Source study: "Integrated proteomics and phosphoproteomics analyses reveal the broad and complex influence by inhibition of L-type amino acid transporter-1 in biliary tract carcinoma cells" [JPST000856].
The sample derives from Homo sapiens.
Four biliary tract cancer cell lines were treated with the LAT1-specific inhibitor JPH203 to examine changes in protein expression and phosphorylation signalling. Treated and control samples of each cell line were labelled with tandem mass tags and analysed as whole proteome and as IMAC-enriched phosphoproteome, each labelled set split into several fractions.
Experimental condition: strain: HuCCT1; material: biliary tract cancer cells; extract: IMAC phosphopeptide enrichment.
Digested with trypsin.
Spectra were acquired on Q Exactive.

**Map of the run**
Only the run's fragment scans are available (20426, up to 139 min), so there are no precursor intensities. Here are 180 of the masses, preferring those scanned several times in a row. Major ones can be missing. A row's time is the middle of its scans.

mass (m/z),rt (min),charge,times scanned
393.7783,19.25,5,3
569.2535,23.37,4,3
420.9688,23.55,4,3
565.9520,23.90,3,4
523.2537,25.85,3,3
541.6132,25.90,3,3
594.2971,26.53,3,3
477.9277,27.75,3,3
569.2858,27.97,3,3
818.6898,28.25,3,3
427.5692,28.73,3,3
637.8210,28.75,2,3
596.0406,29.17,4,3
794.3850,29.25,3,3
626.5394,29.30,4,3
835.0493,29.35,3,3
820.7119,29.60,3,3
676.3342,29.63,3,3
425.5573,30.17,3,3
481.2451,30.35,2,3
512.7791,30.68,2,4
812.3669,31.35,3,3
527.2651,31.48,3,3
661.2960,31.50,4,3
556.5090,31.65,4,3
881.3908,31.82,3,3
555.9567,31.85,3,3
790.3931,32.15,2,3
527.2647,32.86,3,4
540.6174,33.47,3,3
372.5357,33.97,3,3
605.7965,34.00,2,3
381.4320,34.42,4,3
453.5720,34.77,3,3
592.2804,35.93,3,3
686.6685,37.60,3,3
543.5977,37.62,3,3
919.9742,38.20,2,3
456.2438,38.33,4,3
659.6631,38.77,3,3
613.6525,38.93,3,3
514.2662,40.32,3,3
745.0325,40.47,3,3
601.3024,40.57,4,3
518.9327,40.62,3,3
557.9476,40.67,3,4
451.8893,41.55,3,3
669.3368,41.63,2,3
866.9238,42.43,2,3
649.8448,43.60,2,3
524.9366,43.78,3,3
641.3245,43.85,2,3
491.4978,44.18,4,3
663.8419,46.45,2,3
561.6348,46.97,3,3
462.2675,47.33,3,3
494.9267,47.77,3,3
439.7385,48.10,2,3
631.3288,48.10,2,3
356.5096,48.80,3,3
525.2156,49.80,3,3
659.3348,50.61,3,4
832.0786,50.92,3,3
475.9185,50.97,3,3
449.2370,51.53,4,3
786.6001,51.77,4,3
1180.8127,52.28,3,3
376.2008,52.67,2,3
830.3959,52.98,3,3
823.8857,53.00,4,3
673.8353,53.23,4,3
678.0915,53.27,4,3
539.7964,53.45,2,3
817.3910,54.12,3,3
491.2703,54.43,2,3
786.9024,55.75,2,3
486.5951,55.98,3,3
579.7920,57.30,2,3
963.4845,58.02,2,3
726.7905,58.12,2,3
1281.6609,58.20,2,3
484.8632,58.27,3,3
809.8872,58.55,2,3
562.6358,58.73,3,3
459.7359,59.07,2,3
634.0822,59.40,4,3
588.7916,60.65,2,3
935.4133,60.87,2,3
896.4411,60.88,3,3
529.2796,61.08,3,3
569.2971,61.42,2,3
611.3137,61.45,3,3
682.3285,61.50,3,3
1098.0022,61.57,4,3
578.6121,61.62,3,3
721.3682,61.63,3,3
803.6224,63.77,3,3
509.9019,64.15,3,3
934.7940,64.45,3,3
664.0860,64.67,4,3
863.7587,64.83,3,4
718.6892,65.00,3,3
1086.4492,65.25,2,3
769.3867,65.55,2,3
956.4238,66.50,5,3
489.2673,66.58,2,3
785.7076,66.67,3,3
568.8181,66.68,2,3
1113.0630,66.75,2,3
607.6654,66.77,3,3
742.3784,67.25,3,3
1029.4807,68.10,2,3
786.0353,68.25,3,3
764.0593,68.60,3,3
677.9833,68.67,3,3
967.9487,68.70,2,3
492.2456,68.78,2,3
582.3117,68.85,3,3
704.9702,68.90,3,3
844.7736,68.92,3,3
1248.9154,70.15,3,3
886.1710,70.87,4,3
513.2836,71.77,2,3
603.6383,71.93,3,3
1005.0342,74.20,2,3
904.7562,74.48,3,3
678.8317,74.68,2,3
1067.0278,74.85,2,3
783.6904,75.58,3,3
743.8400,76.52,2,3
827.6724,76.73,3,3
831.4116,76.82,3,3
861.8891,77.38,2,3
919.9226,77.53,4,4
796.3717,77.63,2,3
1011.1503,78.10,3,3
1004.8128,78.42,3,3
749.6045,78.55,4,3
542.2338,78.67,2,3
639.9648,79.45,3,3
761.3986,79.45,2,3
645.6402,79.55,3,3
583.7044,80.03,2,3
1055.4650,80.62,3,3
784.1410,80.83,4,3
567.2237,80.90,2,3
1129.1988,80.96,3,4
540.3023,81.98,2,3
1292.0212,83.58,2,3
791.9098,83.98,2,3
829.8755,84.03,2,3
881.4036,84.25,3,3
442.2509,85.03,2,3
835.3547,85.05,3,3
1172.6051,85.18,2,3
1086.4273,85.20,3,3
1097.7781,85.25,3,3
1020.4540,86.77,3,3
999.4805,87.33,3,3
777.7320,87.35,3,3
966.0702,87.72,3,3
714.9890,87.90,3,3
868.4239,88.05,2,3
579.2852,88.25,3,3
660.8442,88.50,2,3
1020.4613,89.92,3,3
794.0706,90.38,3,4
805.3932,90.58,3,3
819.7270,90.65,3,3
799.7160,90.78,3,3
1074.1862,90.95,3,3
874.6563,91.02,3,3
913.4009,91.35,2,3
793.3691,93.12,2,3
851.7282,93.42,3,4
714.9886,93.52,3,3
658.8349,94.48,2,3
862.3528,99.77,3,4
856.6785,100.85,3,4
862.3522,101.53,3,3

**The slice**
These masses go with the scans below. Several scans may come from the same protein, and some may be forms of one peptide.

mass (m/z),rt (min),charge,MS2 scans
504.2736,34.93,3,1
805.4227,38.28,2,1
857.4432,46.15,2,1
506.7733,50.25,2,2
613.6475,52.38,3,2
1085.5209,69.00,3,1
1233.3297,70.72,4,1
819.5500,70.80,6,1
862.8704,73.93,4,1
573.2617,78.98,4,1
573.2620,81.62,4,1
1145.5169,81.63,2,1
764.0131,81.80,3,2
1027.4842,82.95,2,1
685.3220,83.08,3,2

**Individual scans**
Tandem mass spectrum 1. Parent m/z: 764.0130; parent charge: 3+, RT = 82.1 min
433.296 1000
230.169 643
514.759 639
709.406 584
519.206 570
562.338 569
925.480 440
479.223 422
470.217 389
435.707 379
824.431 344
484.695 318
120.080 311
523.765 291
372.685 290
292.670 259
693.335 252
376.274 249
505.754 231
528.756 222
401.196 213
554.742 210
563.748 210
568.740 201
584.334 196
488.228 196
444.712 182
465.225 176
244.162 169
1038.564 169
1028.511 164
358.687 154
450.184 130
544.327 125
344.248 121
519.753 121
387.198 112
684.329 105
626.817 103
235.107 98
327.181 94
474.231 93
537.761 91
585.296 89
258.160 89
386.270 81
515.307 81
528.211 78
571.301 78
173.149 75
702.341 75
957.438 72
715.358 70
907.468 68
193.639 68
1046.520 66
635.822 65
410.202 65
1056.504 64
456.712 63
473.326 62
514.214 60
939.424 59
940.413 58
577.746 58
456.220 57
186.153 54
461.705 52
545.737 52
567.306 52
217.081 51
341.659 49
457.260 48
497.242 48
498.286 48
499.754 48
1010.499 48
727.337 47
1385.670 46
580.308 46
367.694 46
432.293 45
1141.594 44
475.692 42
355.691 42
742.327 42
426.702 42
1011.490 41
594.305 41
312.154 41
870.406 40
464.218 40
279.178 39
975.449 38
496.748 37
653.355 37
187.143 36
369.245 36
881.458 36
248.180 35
Top candidate: [+229.1629]-RES[+79.9663]C[+57.0215]GS[+79.9663]SVLTDFEGK[+229.1629]
Conf.: 65%
Alternatives: [+229.1629]-RES[+79.9663]C[+57.0215]GSS[+79.9663]VLTDFEGK[+229.1629], 30%
The peaks do not settle the modification site.
Ion assignments under the best match: 376.274 [y1 +K[+229.1629]], 433.296 [y2 +G], 562.338 [y3 +E], 709.406 [y4 +F], 824.431 [y5 +D], 925.480 [y6 +T], 1038.564 [y7 +L], 386.270 [b1 +[+229.1629]-R], 193.639 [b1 2+], 515.307 [b2 +E], 258.160 [b2 2+], 341.659 [b3 2+ +S[+79.9663]], 450.184 [b5 2+ +C[+57.0215]G], 544.327 [y3-H2O], 907.468 [y6-H2O], 498.286 [b2-NH3], 584.334 [b3-H3PO4], 292.670 [b3-H3PO4 2+], 372.685 [b4-H3PO4 2+], 401.196 [b5-H3PO4 2+], 484.695 [b6-H3PO4 2+], 528.211 [b7-H3PO4 2+], 577.746 [b8-H3PO4 2+], 742.327 [b11-H3PO4 2+], 120.080 [immonium F], 230.169 [cleaved tag]

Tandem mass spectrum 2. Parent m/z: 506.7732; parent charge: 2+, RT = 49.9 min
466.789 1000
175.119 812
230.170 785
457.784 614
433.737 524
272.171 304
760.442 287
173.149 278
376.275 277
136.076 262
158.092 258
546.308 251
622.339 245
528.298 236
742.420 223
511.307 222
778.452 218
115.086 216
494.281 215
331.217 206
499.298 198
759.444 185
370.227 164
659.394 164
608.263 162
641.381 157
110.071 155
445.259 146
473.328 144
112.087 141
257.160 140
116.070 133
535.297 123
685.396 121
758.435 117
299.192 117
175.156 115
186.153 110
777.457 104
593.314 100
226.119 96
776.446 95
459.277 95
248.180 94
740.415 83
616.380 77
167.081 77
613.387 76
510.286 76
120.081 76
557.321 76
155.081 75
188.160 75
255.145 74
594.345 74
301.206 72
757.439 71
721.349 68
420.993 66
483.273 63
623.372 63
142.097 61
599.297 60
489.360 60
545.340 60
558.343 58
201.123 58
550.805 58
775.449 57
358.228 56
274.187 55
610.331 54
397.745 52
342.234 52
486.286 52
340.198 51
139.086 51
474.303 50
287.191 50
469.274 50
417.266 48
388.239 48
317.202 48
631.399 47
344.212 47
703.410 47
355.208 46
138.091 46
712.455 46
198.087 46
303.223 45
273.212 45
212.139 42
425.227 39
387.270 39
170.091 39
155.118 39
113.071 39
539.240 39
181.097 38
Top candidate: [+229.1629]-S[+79.9663]AASLVR
Conf.: 98%
Ion assignments: 175.119 [y1 +R], 274.187 [y2 +V], 387.270 [y3 +L], 474.303 [y4 +S], 545.340 [y5 +A], 616.380 [y6 +A], 539.240 [b3 +[+229.1629]-S[+79.9663]AA], 158.092 [y1-NH3], 257.160 [y2-NH3], 370.227 [b2-H3PO4], 528.298 [b4-H3PO4], 608.263 [b4-H2O], 641.381 [b5-H3PO4], 721.349 [b5-H2O], 457.784 [parent-H3PO4 2+], 112.087 [immonium R-NH3], 230.170 [cleaved tag]

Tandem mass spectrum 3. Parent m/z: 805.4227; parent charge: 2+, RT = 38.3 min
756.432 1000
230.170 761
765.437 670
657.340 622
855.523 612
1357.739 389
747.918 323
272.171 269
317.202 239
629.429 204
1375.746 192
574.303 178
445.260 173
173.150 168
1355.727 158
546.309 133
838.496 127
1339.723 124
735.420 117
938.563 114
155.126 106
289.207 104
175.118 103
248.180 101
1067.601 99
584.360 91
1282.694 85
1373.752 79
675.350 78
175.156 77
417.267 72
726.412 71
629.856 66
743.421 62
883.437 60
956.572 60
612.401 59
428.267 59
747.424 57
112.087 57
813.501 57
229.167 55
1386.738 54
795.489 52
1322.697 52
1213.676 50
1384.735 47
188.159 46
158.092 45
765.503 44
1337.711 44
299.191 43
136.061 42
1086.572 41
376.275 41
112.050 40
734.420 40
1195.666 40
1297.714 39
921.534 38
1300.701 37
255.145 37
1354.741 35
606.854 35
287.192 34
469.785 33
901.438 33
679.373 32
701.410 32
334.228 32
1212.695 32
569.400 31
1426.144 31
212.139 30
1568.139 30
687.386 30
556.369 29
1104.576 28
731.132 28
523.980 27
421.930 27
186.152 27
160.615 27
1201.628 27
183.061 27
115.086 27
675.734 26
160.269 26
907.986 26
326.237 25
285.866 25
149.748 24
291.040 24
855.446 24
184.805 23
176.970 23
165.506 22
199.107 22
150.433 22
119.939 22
Top candidate: [+229.1629]-SQET[+79.9663]PEK[+229.1629]PR
Conf.: 99%
Ion assignments: 175.118 [y1 +R], 272.171 [y2 +P], 629.429 [y3 +K[+229.1629]], 855.523 [y5 +PE], 428.267 [y5 2+], 317.202 [b1 +[+229.1629]-S], 445.260 [b2 +Q], 574.303 [b3 +E], 158.092 [y1-NH3], 255.145 [y2-NH3], 612.401 [y3-NH3], 838.496 [y5-NH3], 938.563 [y6-H3PO4], 469.785 [y6-H3PO4 2+], 1067.601 [y7-H3PO4], 1195.666 [y8-H3PO4], 657.340 [b4-H3PO4], 883.437 [b6-H3PO4], 289.207 [a1], 417.267 [a2], 546.309 [a3], 756.432 [parent-H3PO4 2+], 584.360 [PEK[+229.1629] internal], 112.087 [immonium R-NH3], 230.170 [cleaved tag]

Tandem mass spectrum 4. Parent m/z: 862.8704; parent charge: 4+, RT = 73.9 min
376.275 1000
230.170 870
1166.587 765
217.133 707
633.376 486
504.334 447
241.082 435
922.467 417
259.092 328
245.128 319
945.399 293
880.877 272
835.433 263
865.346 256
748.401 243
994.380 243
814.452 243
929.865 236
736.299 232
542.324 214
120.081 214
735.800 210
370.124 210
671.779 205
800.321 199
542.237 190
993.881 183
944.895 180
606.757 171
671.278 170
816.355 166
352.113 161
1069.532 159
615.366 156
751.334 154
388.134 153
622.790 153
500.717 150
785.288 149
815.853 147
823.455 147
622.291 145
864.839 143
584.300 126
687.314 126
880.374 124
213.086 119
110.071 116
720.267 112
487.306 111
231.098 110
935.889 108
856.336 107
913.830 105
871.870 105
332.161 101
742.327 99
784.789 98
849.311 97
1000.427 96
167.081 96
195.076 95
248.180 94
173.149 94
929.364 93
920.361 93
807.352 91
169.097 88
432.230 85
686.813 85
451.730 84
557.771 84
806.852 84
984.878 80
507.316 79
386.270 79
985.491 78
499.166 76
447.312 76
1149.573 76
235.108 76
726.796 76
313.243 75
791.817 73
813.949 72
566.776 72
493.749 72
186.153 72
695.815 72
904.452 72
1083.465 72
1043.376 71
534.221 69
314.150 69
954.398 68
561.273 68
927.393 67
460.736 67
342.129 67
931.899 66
Top candidate: [+229.1629]-RSS[+79.9663]TSGDT[+79.9663]EEEEEEEVVPFSSDEQK[+229.1629]
Conf.: 35%
Alternatives: [+229.1629]-RS[+79.9663]STSGDT[+79.9663]EEEEEEEVVPFSSDEQK[+229.1629], 30%; [+229.1629]-RSSTS[+79.9663]GDT[+79.9663]EEEEEEEVVPFSSDEQK[+229.1629], 25%; [+229.1629]-RSST[+79.9663]SGDT[+79.9663]EEEEEEEVVPFSSDEQK[+229.1629], 10%
The peaks do not settle the modification site.
Ion assignments under the best match: 376.275 [y1 +K[+229.1629]], 504.334 [y2 +Q], 633.376 [y3 +E], 748.401 [y4 +D], 835.433 [y5 +S], 922.467 [y6 +S], 1069.532 [y7 +F], 1166.587 [y8 +P], 386.270 [b1 +[+229.1629]-R], 1000.427 [b7], 500.717 [b7 2+], 720.267 [b10 2+ +T[+79.9663]EE], 784.789 [b11 2+ +E], 849.311 [b12 2+ +E], 913.830 [b13 2+ +E], 487.306 [y2-NH3], 615.366 [y3-H2O], 904.452 [y6-H2O], 542.324 [b3-H3PO4], 622.291 [b3-H2O], 451.730 [b7-H3PO4 2+], 1083.465 [b8-H3PO4], 542.237 [b8-H3PO4 2+], 606.757 [b9-H3PO4 2+], 671.278 [b10-H3PO4 2+], 735.800 [b11-H3PO4 2+], 800.321 [b12-H3PO4 2+], 864.839 [b13-H3PO4 2+], 929.364 [b14-H3PO4 2+], 993.881 [b15-H3PO4 2+], 217.133 [PF-CO internal], 231.098 [EE-CO internal], 235.108 [FS internal], 241.082 [EE-H2O internal], 245.128 [PF internal], 259.092 [EE internal], 314.150 [PFS-H2O internal], 332.161 [PFS internal], 370.124 [EEE-H2O internal], 388.134 [EEE internal], 534.221 [PFSSD internal], 120.081 [immonium F], 230.170 [cleaved tag], 671.779 [b10-H3PO4 2+ isotope], 736.299 [b11-H3PO4 2+ isotope], 785.288 [b11 2+ isotope], 865.346 [b13-H3PO4 2+ isotope], 994.380 [b15-H3PO4 2+ isotope]

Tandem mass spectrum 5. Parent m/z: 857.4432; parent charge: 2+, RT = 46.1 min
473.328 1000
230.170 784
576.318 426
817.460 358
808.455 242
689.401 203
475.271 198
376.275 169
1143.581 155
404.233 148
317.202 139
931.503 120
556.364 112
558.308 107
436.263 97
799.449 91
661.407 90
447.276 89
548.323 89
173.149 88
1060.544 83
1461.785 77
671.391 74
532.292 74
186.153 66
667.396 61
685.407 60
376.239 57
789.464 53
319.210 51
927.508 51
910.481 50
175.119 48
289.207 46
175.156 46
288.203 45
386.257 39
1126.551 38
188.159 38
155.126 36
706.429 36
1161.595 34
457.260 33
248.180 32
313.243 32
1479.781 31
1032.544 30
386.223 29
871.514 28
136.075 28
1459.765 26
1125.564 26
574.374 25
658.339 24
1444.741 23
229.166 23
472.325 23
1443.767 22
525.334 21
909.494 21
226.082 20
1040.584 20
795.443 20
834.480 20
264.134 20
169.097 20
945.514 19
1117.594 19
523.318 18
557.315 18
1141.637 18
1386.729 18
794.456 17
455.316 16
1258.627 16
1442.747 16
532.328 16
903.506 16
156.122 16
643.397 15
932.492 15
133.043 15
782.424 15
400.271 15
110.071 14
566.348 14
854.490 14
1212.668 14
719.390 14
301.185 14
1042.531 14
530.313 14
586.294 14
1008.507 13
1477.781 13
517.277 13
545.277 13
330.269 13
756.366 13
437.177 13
Top candidate: [+229.1629]-SSATIQNET[+79.9663]PK[+229.1629]
Conf.: 99%
Ion assignments: 376.275 [y1 +K[+229.1629]], 473.328 [y2 +P], 317.202 [b1 +[+229.1629]-S], 404.233 [b2 +S], 475.271 [b3 +A], 576.318 [b4 +T], 689.401 [b5 +I], 817.460 [b6 +Q], 931.503 [b7 +N], 1060.544 [b8 +E], 455.316 [y2-H2O], 556.364 [y3-H3PO4], 685.407 [y4-H3PO4], 927.508 [y6-H3PO4], 1040.584 [y7-H3PO4], 1141.637 [y8-H3PO4], 1212.668 [y9-H3PO4], 386.223 [b2-H2O], 457.260 [b3-H2O], 558.308 [b4-H2O], 671.391 [b5-H2O], 799.449 [b6-H2O], 1042.531 [b8-H2O], 1143.581 [b9-H3PO4], 289.207 [a1], 376.239 [a2], 447.276 [a3], 548.323 [a4], 661.407 [a5], 789.464 [a6], 903.506 [a7], 1032.544 [a8], 808.455 [parent-H3PO4 2+], 230.170 [cleaved tag]

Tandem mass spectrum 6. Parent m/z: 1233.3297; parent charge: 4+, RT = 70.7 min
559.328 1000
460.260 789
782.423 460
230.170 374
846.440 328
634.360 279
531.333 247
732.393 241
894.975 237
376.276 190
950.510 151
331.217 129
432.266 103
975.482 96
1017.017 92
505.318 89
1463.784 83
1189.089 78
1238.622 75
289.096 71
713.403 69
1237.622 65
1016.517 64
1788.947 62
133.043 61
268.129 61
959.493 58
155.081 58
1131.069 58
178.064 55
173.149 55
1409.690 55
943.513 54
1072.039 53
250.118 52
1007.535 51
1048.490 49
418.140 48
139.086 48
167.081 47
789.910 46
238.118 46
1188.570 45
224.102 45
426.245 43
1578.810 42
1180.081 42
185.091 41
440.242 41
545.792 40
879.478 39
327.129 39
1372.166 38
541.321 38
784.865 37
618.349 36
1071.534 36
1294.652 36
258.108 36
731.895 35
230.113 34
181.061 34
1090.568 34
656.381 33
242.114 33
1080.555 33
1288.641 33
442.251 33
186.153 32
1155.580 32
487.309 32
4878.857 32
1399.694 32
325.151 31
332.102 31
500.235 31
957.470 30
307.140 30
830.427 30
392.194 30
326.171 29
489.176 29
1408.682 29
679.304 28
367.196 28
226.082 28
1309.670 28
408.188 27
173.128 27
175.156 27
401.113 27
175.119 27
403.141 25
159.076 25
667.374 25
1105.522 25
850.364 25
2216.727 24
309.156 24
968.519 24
Top candidate: [+229.1629]-TEVPGS[+79.9663]PAGTEGNC[+57.0215]QEATGP[+15.9949]STVDTQNEPLDMK[+229.1629]EPDEEK[+229.1629] with an M+2 precursor
Conf.: 99%
Ion assignments: 376.276 [y1 +K[+229.1629]], 505.318 [y2 +E], 634.360 [y3 +E], 846.440 [y5 +PD], 975.482 [y6 +E], 1463.784 [y8 +MK[+229.1629]], 732.393 [y8 2+], 1578.810 [y9 +D], 789.910 [y9 2+], 1788.947 [y11 +PL], 894.975 [y11 2+], 959.493 [y12 2+ +E], 1016.517 [y13 2+ +N], 1080.555 [y14 2+ +Q], 1131.069 [y15 2+ +T], 1288.641 [y18 2+ +TVD], 331.217 [b1 +[+229.1629]-T], 460.260 [b2 +E], 559.328 [b3 +V], 656.381 [b4 +P], 713.403 [b5 +G], 1048.490 [b8 +S[+79.9663]PA], 1105.522 [b9 +G], 487.309 [y2-H2O], 957.470 [y6-H2O], 1071.534 [y14-H2O 2+], 1072.039 [y14-NH3 2+], 1180.081 [y16-NH3 2+], 442.251 [b2-H2O], 541.321 [b3-H2O], 782.423 [b6-H3PO4], 879.478 [b7-H3PO4], 950.510 [b8-H3PO4], 1007.535 [b9-H3PO4], 1237.622 [b11-H3PO4], 1294.652 [b12-H3PO4], 1408.682 [b13-H3PO4], 432.266 [a2], 531.333 [a3], 155.081 [PG internal], 159.076 [GT internal], 230.113 [TQ internal], 258.108 [QE internal], 289.096 [C[+57.0215]Q internal], 326.171 [EVP internal], 332.102 [GNC[+57.0215] internal], 403.141 [NC[+57.0215]Q internal], 418.140 [C[+57.0215]QE internal], 489.176 [C[+57.0215]QEA internal], 618.349 [MK[+229.1629]E internal], 943.513 [PLDMK[+229.1629]E internal], 133.043 [immonium C(cam)], 230.170 [cleaved tag], 1017.017 [y13 2+ isotope], 1238.622 [b11-H3PO4 isotope], 1409.690 [b13-H3PO4 isotope]

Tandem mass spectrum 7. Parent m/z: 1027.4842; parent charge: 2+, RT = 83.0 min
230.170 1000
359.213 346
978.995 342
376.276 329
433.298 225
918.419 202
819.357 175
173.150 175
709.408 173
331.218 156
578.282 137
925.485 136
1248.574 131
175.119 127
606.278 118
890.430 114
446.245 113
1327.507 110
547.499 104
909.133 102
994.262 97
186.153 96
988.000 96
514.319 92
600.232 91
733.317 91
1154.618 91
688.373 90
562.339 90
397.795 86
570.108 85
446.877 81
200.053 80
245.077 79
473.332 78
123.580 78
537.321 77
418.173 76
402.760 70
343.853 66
Top candidate: [+229.1629]-ESC[+57.0215]GSS[+79.9663]VLTDFEGK[+229.1629]
Conf.: 50%
Alternatives: [+229.1629]-ESC[+57.0215]GS[+79.9663]SVLTDFEGK[+229.1629], 45%
The peaks do not settle the modification site.
Ion assignments under the best match: 376.276 [y1 +K[+229.1629]], 433.298 [y2 +G], 562.339 [y3 +E], 709.408 [y4 +F], 925.485 [y6 +TD], 359.213 [b1 +[+229.1629]-E], 446.245 [b2 +S], 606.278 [b3 +C[+57.0215]], 819.357 [b6-H3PO4], 918.419 [b7-H3PO4], 331.218 [a1], 578.282 [a3], 230.170 [cleaved tag]

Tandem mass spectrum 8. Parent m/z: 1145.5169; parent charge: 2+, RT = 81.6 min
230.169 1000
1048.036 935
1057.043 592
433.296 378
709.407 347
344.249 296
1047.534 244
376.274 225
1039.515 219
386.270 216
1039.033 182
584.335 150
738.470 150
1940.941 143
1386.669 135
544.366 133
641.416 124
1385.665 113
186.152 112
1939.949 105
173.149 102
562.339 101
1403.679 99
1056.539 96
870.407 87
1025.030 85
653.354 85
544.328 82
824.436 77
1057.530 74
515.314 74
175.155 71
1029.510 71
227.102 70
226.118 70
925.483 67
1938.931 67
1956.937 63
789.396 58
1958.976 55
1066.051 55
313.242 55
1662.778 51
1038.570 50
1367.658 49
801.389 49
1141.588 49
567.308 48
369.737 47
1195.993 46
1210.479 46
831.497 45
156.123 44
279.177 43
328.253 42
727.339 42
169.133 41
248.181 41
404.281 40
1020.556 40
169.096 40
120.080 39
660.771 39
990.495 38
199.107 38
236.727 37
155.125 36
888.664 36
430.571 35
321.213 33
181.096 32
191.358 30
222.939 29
Top candidate: [+229.1629]-RES[+79.9663]C[+57.0215]GSS[+79.9663]VLTDFEGK[+229.1629]
Conf.: 55%
Alternatives: [+229.1629]-RES[+79.9663]C[+57.0215]GS[+79.9663]SVLTDFEGK[+229.1629], 35%; [+229.1629]-RESC[+57.0215]GS[+79.9663]S[+79.9663]VLTDFEGK[+229.1629], 5%
The peaks do not settle the modification site.
Ion assignments under the best match: 376.274 [y1 +K[+229.1629]], 433.296 [y2 +G], 562.339 [y3 +E], 709.407 [y4 +F], 824.436 [y5 +D], 925.483 [y6 +T], 1038.570 [y7 +L], 386.270 [b1 +[+229.1629]-R], 515.314 [b2 +E], 544.328 [y3-H2O], 1020.556 [y7-H2O], 584.335 [b3-H3PO4], 801.389 [b5-H3PO4], 120.080 [immonium F], 230.169 [cleaved tag]

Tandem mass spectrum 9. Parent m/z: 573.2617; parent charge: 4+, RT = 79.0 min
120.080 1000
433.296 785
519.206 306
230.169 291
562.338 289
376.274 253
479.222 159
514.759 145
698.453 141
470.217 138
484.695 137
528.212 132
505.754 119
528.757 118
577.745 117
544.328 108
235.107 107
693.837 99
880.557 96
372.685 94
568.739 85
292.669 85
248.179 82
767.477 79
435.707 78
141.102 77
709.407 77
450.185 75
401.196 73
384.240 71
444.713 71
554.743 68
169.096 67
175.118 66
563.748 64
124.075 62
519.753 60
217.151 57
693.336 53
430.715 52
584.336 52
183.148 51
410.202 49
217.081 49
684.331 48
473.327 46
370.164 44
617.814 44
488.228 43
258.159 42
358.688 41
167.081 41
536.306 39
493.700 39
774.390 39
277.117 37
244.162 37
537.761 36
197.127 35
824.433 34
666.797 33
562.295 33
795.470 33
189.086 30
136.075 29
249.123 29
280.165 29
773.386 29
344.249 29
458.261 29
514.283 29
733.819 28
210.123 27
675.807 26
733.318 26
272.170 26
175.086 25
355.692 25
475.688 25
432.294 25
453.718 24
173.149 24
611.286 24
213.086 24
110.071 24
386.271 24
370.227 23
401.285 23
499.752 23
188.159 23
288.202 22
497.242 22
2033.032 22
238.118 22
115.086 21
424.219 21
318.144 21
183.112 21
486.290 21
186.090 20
Top candidate: [+229.1629]-RES[+79.9663]C[+57.0215]GSS[+79.9663]VLTDFEGK[+229.1629]
Conf.: 70%
Alternatives: [+229.1629]-RES[+79.9663]C[+57.0215]GS[+79.9663]SVLTDFEGK[+229.1629], 15%; [+229.1629]-RES[+79.9663]C[+57.0215]GSSVLT[+79.9663]DFEGK[+229.1629], 10%
The peaks do not settle the modification site.
Ion assignments under the best match: 376.274 [y1 +K[+229.1629]], 433.296 [y2 +G], 217.151 [y2 2+], 562.338 [y3 +E], 709.407 [y4 +F], 824.433 [y5 +D], 386.271 [b1 +[+229.1629]-R], 258.159 [b2 2+ +E], 450.185 [b5 2+ +S[+79.9663]C[+57.0215]G], 493.700 [b6 2+ +S], 544.328 [y3-H2O], 584.336 [b3-H3PO4], 292.669 [b3-H3PO4 2+], 372.685 [b4-H3PO4 2+], 401.196 [b5-H3PO4 2+], 444.713 [b6-H3PO4 2+], 484.695 [b6-H2O 2+], 528.212 [b7-H3PO4 2+], 577.745 [b8-H3PO4 2+], 189.086 [TD-CO internal], 217.081 [TD internal], 249.123 [FE-CO internal], 277.117 [FE internal], 120.080 [immonium F], 230.169 [cleaved tag]

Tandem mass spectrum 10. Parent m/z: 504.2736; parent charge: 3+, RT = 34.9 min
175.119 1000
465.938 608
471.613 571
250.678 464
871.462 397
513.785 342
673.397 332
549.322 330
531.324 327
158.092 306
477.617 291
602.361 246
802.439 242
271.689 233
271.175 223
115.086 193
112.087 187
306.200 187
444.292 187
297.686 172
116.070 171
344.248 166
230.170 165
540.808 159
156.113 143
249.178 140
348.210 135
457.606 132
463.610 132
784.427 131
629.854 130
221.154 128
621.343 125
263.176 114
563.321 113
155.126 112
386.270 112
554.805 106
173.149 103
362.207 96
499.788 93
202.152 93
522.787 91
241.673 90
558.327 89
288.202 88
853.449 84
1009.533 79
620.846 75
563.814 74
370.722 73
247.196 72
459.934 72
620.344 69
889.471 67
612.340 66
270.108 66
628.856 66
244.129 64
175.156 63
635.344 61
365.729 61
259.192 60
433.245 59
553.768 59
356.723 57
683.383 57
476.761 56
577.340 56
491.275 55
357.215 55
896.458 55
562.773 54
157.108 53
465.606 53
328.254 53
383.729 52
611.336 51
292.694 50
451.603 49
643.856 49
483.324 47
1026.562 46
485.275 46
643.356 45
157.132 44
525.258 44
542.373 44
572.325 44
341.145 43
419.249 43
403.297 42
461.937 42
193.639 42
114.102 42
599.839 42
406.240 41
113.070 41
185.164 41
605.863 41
Top candidate: [+229.1629]-RRS[+79.9663]EAASGVLR
Conf.: 99%
Ion assignments: 175.119 [y1 +R], 288.202 [y2 +L], 444.292 [y4 +GV], 531.324 [y5 +S], 602.361 [y6 +A], 673.397 [y7 +A], 802.439 [y8 +E], 386.270 [b1 +[+229.1629]-R], 193.639 [b1 2+], 542.373 [b2 +R], 271.689 [b2 2+], 562.773 [b8 2+], 157.108 [y1-H2O], 158.092 [y1-NH3], 271.175 [y2-NH3], 784.427 [y8-H2O], 871.462 [y9-H3PO4], 263.176 [b2-NH3 2+], 306.200 [b3-H3PO4 2+], 370.722 [b4-H3PO4 2+], 406.240 [b5-H3PO4 2+], 485.275 [b7-H3PO4 2+], 525.258 [b7-H2O 2+], 1026.562 [b8-H3PO4], 513.785 [b8-H3PO4 2+], 553.768 [b8-H2O 2+], 563.321 [b9-H3PO4 2+], 471.613 [parent-H3PO4 3+], 244.129 [SGV internal], 357.215 [SGVL internal], 112.087 [immonium R-NH3], 230.170 [cleaved tag]

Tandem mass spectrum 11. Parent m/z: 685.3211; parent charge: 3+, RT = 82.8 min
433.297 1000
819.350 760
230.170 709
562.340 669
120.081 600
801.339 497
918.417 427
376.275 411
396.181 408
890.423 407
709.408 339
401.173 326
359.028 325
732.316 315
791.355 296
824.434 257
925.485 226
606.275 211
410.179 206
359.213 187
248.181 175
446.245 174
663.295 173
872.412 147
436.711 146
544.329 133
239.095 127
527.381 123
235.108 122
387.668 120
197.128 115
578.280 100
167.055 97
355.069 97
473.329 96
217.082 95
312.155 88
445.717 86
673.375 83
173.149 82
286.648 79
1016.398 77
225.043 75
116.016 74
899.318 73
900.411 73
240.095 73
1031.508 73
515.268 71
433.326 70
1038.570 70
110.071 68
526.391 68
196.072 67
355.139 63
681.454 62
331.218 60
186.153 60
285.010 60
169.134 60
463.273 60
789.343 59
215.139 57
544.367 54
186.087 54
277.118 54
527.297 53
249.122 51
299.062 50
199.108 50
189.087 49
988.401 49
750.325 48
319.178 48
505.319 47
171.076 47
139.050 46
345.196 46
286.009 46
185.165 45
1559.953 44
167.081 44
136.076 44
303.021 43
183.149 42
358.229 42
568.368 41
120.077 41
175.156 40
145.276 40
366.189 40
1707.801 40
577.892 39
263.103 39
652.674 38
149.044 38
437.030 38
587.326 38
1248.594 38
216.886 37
Top candidate: [+229.1629]-ESC[+57.0215]GSS[+79.9663]VLTDFEGK[+229.1629]
Conf.: 85%
Alternatives: [+229.1629]-ESC[+57.0215]GS[+79.9663]SVLTDFEGK[+229.1629], 15%
The peaks do not settle the modification site.
Ion assignments under the best match: 376.275 [y1 +K[+229.1629]], 433.297 [y2 +G], 562.340 [y3 +E], 709.408 [y4 +F], 824.434 [y5 +D], 925.485 [y6 +T], 1038.570 [y7 +L], 359.213 [b1 +[+229.1629]-E], 446.245 [b2 +S], 606.275 [b3 +C[+57.0215]], 663.295 [b4 +G], 750.325 [b5 +S], 1016.398 [b7 +S[+79.9663]V], 544.329 [y3-H2O], 732.316 [b5-H2O], 819.350 [b6-H3PO4], 899.318 [b6-H2O], 918.417 [b7-H3PO4], 1031.508 [b8-H3PO4], 331.218 [a1], 578.280 [a3], 988.401 [a7], 189.087 [TD-CO internal], 197.128 [LT-H2O internal], 215.139 [LT internal], 217.082 [TD internal], 235.108 [DF-CO internal], 249.122 [FE-CO internal], 263.103 [DF internal], 277.118 [FE internal], 120.081 [immonium F], 230.170 [cleaved tag]

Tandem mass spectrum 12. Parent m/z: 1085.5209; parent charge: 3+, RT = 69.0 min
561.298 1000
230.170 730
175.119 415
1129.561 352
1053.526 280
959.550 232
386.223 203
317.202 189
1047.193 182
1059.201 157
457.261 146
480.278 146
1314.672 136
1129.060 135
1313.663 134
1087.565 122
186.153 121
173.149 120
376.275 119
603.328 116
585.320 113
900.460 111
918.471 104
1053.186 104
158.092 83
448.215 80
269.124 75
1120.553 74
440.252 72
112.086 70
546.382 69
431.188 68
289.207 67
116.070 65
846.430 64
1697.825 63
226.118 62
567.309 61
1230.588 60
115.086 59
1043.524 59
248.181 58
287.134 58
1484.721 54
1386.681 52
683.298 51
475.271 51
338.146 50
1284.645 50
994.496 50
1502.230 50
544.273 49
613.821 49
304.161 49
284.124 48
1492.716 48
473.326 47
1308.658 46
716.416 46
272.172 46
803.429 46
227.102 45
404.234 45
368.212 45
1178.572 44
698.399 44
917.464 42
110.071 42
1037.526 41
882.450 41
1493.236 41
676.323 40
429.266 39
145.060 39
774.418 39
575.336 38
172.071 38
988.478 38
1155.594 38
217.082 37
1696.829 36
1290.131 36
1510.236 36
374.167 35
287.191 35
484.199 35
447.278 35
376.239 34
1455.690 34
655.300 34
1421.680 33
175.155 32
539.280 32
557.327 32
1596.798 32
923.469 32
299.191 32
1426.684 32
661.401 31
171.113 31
Top candidate: [+229.1629]-SSAQLS[+79.9663]DGNVGSGATGSRPEGLAAVDIGSER
Conf.: 90%
Ion assignments: 175.119 [y1 +R], 304.161 [y2 +E], 448.215 [y4 +GS], 561.298 [y5 +I], 676.323 [y6 +D], 846.430 [y8 +AV], 917.464 [y9 +A], 1087.565 [y11 +GL], 1313.663 [y13 +PE], 1043.524 [y22 2+], 1129.060 [y24 2+ +GN], 317.202 [b1 +[+229.1629]-S], 404.234 [b2 +S], 475.271 [b3 +A], 603.328 [b4 +Q], 716.416 [b5 +L], 158.092 [y1-NH3], 287.134 [y2-NH3], 374.167 [y3-NH3], 431.188 [y4-NH3], 544.273 [y5-NH3], 1596.798 [y16-NH3], 1697.825 [y17-NH3], 386.223 [b2-H2O], 457.261 [b3-H2O], 585.320 [b4-H2O], 698.399 [b5-H2O], 900.460 [b7-H3PO4], 1120.553 [b22-H3PO4 2+], 289.207 [a1], 376.239 [a2], 447.278 [a3], 575.336 [a4], 145.060 [GS internal], 171.113 [GL internal], 172.071 [GN internal], 217.082 [SE internal], 227.102 [PE internal], 284.124 [PEG internal], 539.280 [PEGLAA internal], 112.086 [immonium R-NH3], 230.170 [cleaved tag], 1129.561 [y24 2+ isotope], 1314.672 [y13 isotope]

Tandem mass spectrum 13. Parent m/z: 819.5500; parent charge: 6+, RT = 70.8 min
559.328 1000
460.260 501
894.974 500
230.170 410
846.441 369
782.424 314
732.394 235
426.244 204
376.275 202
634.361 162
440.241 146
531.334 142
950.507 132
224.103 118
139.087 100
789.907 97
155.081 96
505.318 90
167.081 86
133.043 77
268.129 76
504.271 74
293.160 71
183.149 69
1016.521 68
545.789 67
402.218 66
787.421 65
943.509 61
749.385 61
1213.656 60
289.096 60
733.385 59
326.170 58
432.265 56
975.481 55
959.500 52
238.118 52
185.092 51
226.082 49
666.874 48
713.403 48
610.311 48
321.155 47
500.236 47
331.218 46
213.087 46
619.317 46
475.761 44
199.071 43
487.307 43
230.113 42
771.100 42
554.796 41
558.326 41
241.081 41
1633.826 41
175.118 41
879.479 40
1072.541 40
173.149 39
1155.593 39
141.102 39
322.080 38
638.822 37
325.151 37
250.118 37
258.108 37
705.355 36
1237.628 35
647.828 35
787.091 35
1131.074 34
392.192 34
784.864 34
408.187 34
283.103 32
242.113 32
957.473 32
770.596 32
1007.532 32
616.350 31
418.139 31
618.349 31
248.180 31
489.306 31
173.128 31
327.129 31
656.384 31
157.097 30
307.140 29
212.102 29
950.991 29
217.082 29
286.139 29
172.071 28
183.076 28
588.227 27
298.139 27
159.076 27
Top candidate: [+229.1629]-TEVPGS[+79.9663]PAGTEGNC[+57.0215]QEATGPSTVDTQNEPLDMK[+229.1629]EPDEEK[+229.1629]
Conf.: 99%
Ion assignments: 376.275 [y1 +K[+229.1629]], 505.318 [y2 +E], 634.361 [y3 +E], 749.385 [y4 +D], 846.441 [y5 +P], 975.481 [y6 +E], 666.874 [y7 2+ +K[+229.1629]], 732.394 [y8 2+ +M], 789.907 [y9 2+ +D], 894.974 [y11 2+ +PL], 959.500 [y12 2+ +E], 1016.521 [y13 2+ +N], 1131.074 [y15 2+ +TQ], 331.218 [b1 +[+229.1629]-T], 460.260 [b2 +E], 559.328 [b3 +V], 656.384 [b4 +P], 713.403 [b5 +G], 487.307 [y2-H2O], 616.350 [y3-H2O], 957.473 [y6-H2O], 950.991 [y12-NH3 2+], 782.424 [b6-H3PO4], 879.479 [b7-H3PO4], 950.507 [b8-H3PO4], 1007.532 [b9-H3PO4], 1237.628 [b11-H3PO4], 432.265 [a2], 531.334 [a3], 155.081 [PG internal], 157.097 [PS-CO internal], 159.076 [GT internal], 167.081 [PS-H2O internal], 172.071 [GN internal], 185.092 [PS internal], 199.071 [DT-H2O internal], 212.102 [TQ-H2O internal], 213.087 [PD internal], 217.082 [DT internal], 224.103 [GPS-H2O internal], 230.113 [TQ internal], 242.113 [GPS internal], 258.108 [QE internal], 268.129 [PST-H2O internal], 286.139 [PST internal], 289.096 [C[+57.0215]Q internal], 322.080 [PGS[+79.9663] internal], 326.170 [EVP internal], 418.139 [C[+57.0215]QE internal], 489.306 [MK[+229.1629] internal], 500.236 [PSTVD internal], 618.349 [MK[+229.1629]E internal], 943.509 [PLDMK[+229.1629]E internal], 133.043 [immonium C(cam)], 230.170 [cleaved tag]

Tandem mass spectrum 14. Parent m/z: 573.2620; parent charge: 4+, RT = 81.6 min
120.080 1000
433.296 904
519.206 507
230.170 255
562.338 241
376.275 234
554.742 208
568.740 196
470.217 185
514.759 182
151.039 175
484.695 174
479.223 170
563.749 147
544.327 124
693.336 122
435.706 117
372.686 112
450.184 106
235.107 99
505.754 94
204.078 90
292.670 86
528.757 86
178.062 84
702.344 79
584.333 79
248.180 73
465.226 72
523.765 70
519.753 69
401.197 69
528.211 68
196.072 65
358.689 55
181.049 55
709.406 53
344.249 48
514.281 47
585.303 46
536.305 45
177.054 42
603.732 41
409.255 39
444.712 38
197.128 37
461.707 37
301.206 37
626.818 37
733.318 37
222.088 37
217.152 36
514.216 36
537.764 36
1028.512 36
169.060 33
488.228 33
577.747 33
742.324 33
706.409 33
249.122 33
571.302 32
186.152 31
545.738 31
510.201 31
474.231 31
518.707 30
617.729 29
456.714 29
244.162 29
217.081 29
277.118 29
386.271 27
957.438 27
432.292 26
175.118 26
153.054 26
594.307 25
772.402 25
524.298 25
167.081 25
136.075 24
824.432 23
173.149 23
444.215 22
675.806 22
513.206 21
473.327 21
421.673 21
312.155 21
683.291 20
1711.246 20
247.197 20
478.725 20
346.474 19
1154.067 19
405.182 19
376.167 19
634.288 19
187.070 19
Compared with scan 11, this peptide measures about 236.08 Da heavier. Shared peaks include scan 11's y1, y2, y3, y4 and y5.
Top candidate: [+229.1629]-RES[+79.9663]C[+57.0215]GS[+79.9663]SVLTDFEGK[+229.1629]
Conf.: 65%
Alternatives: [+229.1629]-RES[+79.9663]C[+57.0215]GSS[+79.9663]VLTDFEGK[+229.1629], 30%
The peaks do not settle the modification site.
Ion assignments under the best match: 376.275 [y1 +K[+229.1629]], 433.296 [y2 +G], 217.152 [y2 2+], 562.338 [y3 +E], 709.406 [y4 +F], 824.432 [y5 +D], 386.271 [b1 +[+229.1629]-R], 421.673 [b4 2+ +ES[+79.9663]C[+57.0215]], 450.184 [b5 2+ +G], 544.327 [y3-H2O], 584.333 [b3-H3PO4], 292.670 [b3-H3PO4 2+], 372.686 [b4-H3PO4 2+], 401.197 [b5-H3PO4 2+], 484.695 [b6-H3PO4 2+], 528.211 [b7-H3PO4 2+], 577.747 [b8-H3PO4 2+], 617.729 [b8-H2O 2+], 634.288 [b9-H3PO4 2+], 742.324 [b11-H3PO4 2+], 169.060 [EG-H2O internal], 187.070 [EG internal], 217.081 [TD internal], 249.122 [FE-CO internal], 277.118 [FE internal], 120.080 [immonium F], 230.170 [cleaved tag]

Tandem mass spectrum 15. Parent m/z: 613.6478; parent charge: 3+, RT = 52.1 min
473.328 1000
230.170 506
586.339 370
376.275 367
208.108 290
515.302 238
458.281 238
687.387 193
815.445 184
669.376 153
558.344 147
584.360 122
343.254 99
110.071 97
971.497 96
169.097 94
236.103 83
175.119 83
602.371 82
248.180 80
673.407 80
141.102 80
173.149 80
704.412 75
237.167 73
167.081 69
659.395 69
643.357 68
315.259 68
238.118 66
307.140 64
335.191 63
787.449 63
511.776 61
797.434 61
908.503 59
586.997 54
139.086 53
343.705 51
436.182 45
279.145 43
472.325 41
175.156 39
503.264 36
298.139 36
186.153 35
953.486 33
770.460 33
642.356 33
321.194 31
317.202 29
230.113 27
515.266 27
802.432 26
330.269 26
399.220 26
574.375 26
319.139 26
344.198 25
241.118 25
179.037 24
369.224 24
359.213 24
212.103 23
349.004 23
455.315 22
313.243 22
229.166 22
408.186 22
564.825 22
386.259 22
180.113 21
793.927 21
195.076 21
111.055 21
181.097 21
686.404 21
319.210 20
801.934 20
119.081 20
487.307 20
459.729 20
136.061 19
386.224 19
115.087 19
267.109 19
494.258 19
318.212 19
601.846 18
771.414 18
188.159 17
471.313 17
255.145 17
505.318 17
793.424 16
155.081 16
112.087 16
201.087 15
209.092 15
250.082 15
Top candidate: [+229.1629]-IDGATQSS[+79.9663]PAEPK[+229.1629]
Conf.: 80%
Alternatives: [+229.1629]-IDGATQS[+79.9663]SPAEPK[+229.1629], 15%
The peaks do not settle the modification site.
Ion assignments under the best match: 376.275 [y1 +K[+229.1629]], 473.328 [y2 +P], 237.167 [y2 2+], 602.371 [y3 +E], 673.407 [y4 +A], 770.460 [y5 +P], 343.254 [b1 +[+229.1629]-I], 458.281 [b2 +D], 515.302 [b3 +G], 586.339 [b4 +A], 687.387 [b5 +T], 815.445 [b6 +Q], 455.315 [y2-H2O], 584.360 [y3-H2O], 669.376 [b5-H2O], 797.434 [b6-H2O], 971.497 [b8-H3PO4], 315.259 [a1], 487.307 [a3], 558.344 [a4], 659.395 [a5], 787.449 [a6], 141.102 [PA-CO internal], 169.097 [PA internal], 201.087 [AE internal], 212.103 [TQ-H2O internal], 230.113 [TQ internal], 298.139 [PAE internal], 230.170 [cleaved tag]

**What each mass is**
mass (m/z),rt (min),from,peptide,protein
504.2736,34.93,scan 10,[+229.1629]-RRS[+79.9663]EAASGVLR,ZNF185
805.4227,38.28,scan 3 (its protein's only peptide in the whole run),[+229.1629]-SQET[+79.9663]PEK[+229.1629]PR,MSL1 (rests on one peptide)
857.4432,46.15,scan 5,[+229.1629]-SSATIQNET[+79.9663]PK[+229.1629],FAM76B
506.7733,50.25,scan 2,[+229.1629]-S[+79.9663]AASLVR,ZNF185
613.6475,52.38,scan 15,[+229.1629]-IDGATQSS[+79.9663]PAEPK[+229.1629] (site uncertain),LRRFIP1
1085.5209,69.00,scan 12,[+229.1629]-SSAQLS[+79.9663]DGNVGSGATGSRPEGLAAVDIGSER,ZNF185
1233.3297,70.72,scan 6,[+229.1629]-TEVPGS[+79.9663]PAGTEGNC[+57.0215]QEATGP[+15.9949]STVDTQNEPLDMK[+229.1629]EPDEEK[+229.1629] with an M+2 precursor,LRRFIP1
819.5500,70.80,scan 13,[+229.1629]-TEVPGS[+79.9663]PAGTEGNC[+57.0215]QEATGPSTVDTQNEPLDMK[+229.1629]EPDEEK[+229.1629],LRRFIP1
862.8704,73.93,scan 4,[+229.1629]-RSS[+79.9663]TSGDT[+79.9663]EEEEEEEVVPFSSDEQK[+229.1629] (site uncertain),ZNF185
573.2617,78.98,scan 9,[+229.1629]-RES[+79.9663]C[+57.0215]GSS[+79.9663]VLTDFEGK[+229.1629] (site uncertain),ZNF185
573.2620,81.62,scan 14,[+229.1629]-RES[+79.9663]C[+57.0215]GS[+79.9663]SVLTDFEGK[+229.1629] (site uncertain),ZNF185
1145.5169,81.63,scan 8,[+229.1629]-RES[+79.9663]C[+57.0215]GSS[+79.9663]VLTDFEGK[+229.1629] (site uncertain),ZNF185
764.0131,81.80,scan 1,[+229.1629]-RES[+79.9663]C[+57.0215]GS[+79.9663]SVLTDFEGK[+229.1629] (site uncertain),ZNF185
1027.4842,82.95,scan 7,[+229.1629]-ESC[+57.0215]GSS[+79.9663]VLTDFEGK[+229.1629] (site uncertain),ZNF185
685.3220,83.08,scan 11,[+229.1629]-ESC[+57.0215]GSS[+79.9663]VLTDFEGK[+229.1629] (site uncertain),ZNF185

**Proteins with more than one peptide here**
- Scans 1, 2, 4, 7, 8, 9, 10, 11, 12 and 14: 6 peptides of Zinc finger protein 185 (ZNF185, O15231). These scans cover residues 114-120, 151-186, 341-371 and 463-477 of its 689 residues.
- Scans 6, 13 and 15: 2 peptides of Leucine-rich repeat flightless-interacting protein 1 (LRRFIP1, Q32MZ4). These scans cover residues 516-554 and 707-719 of its 808 residues.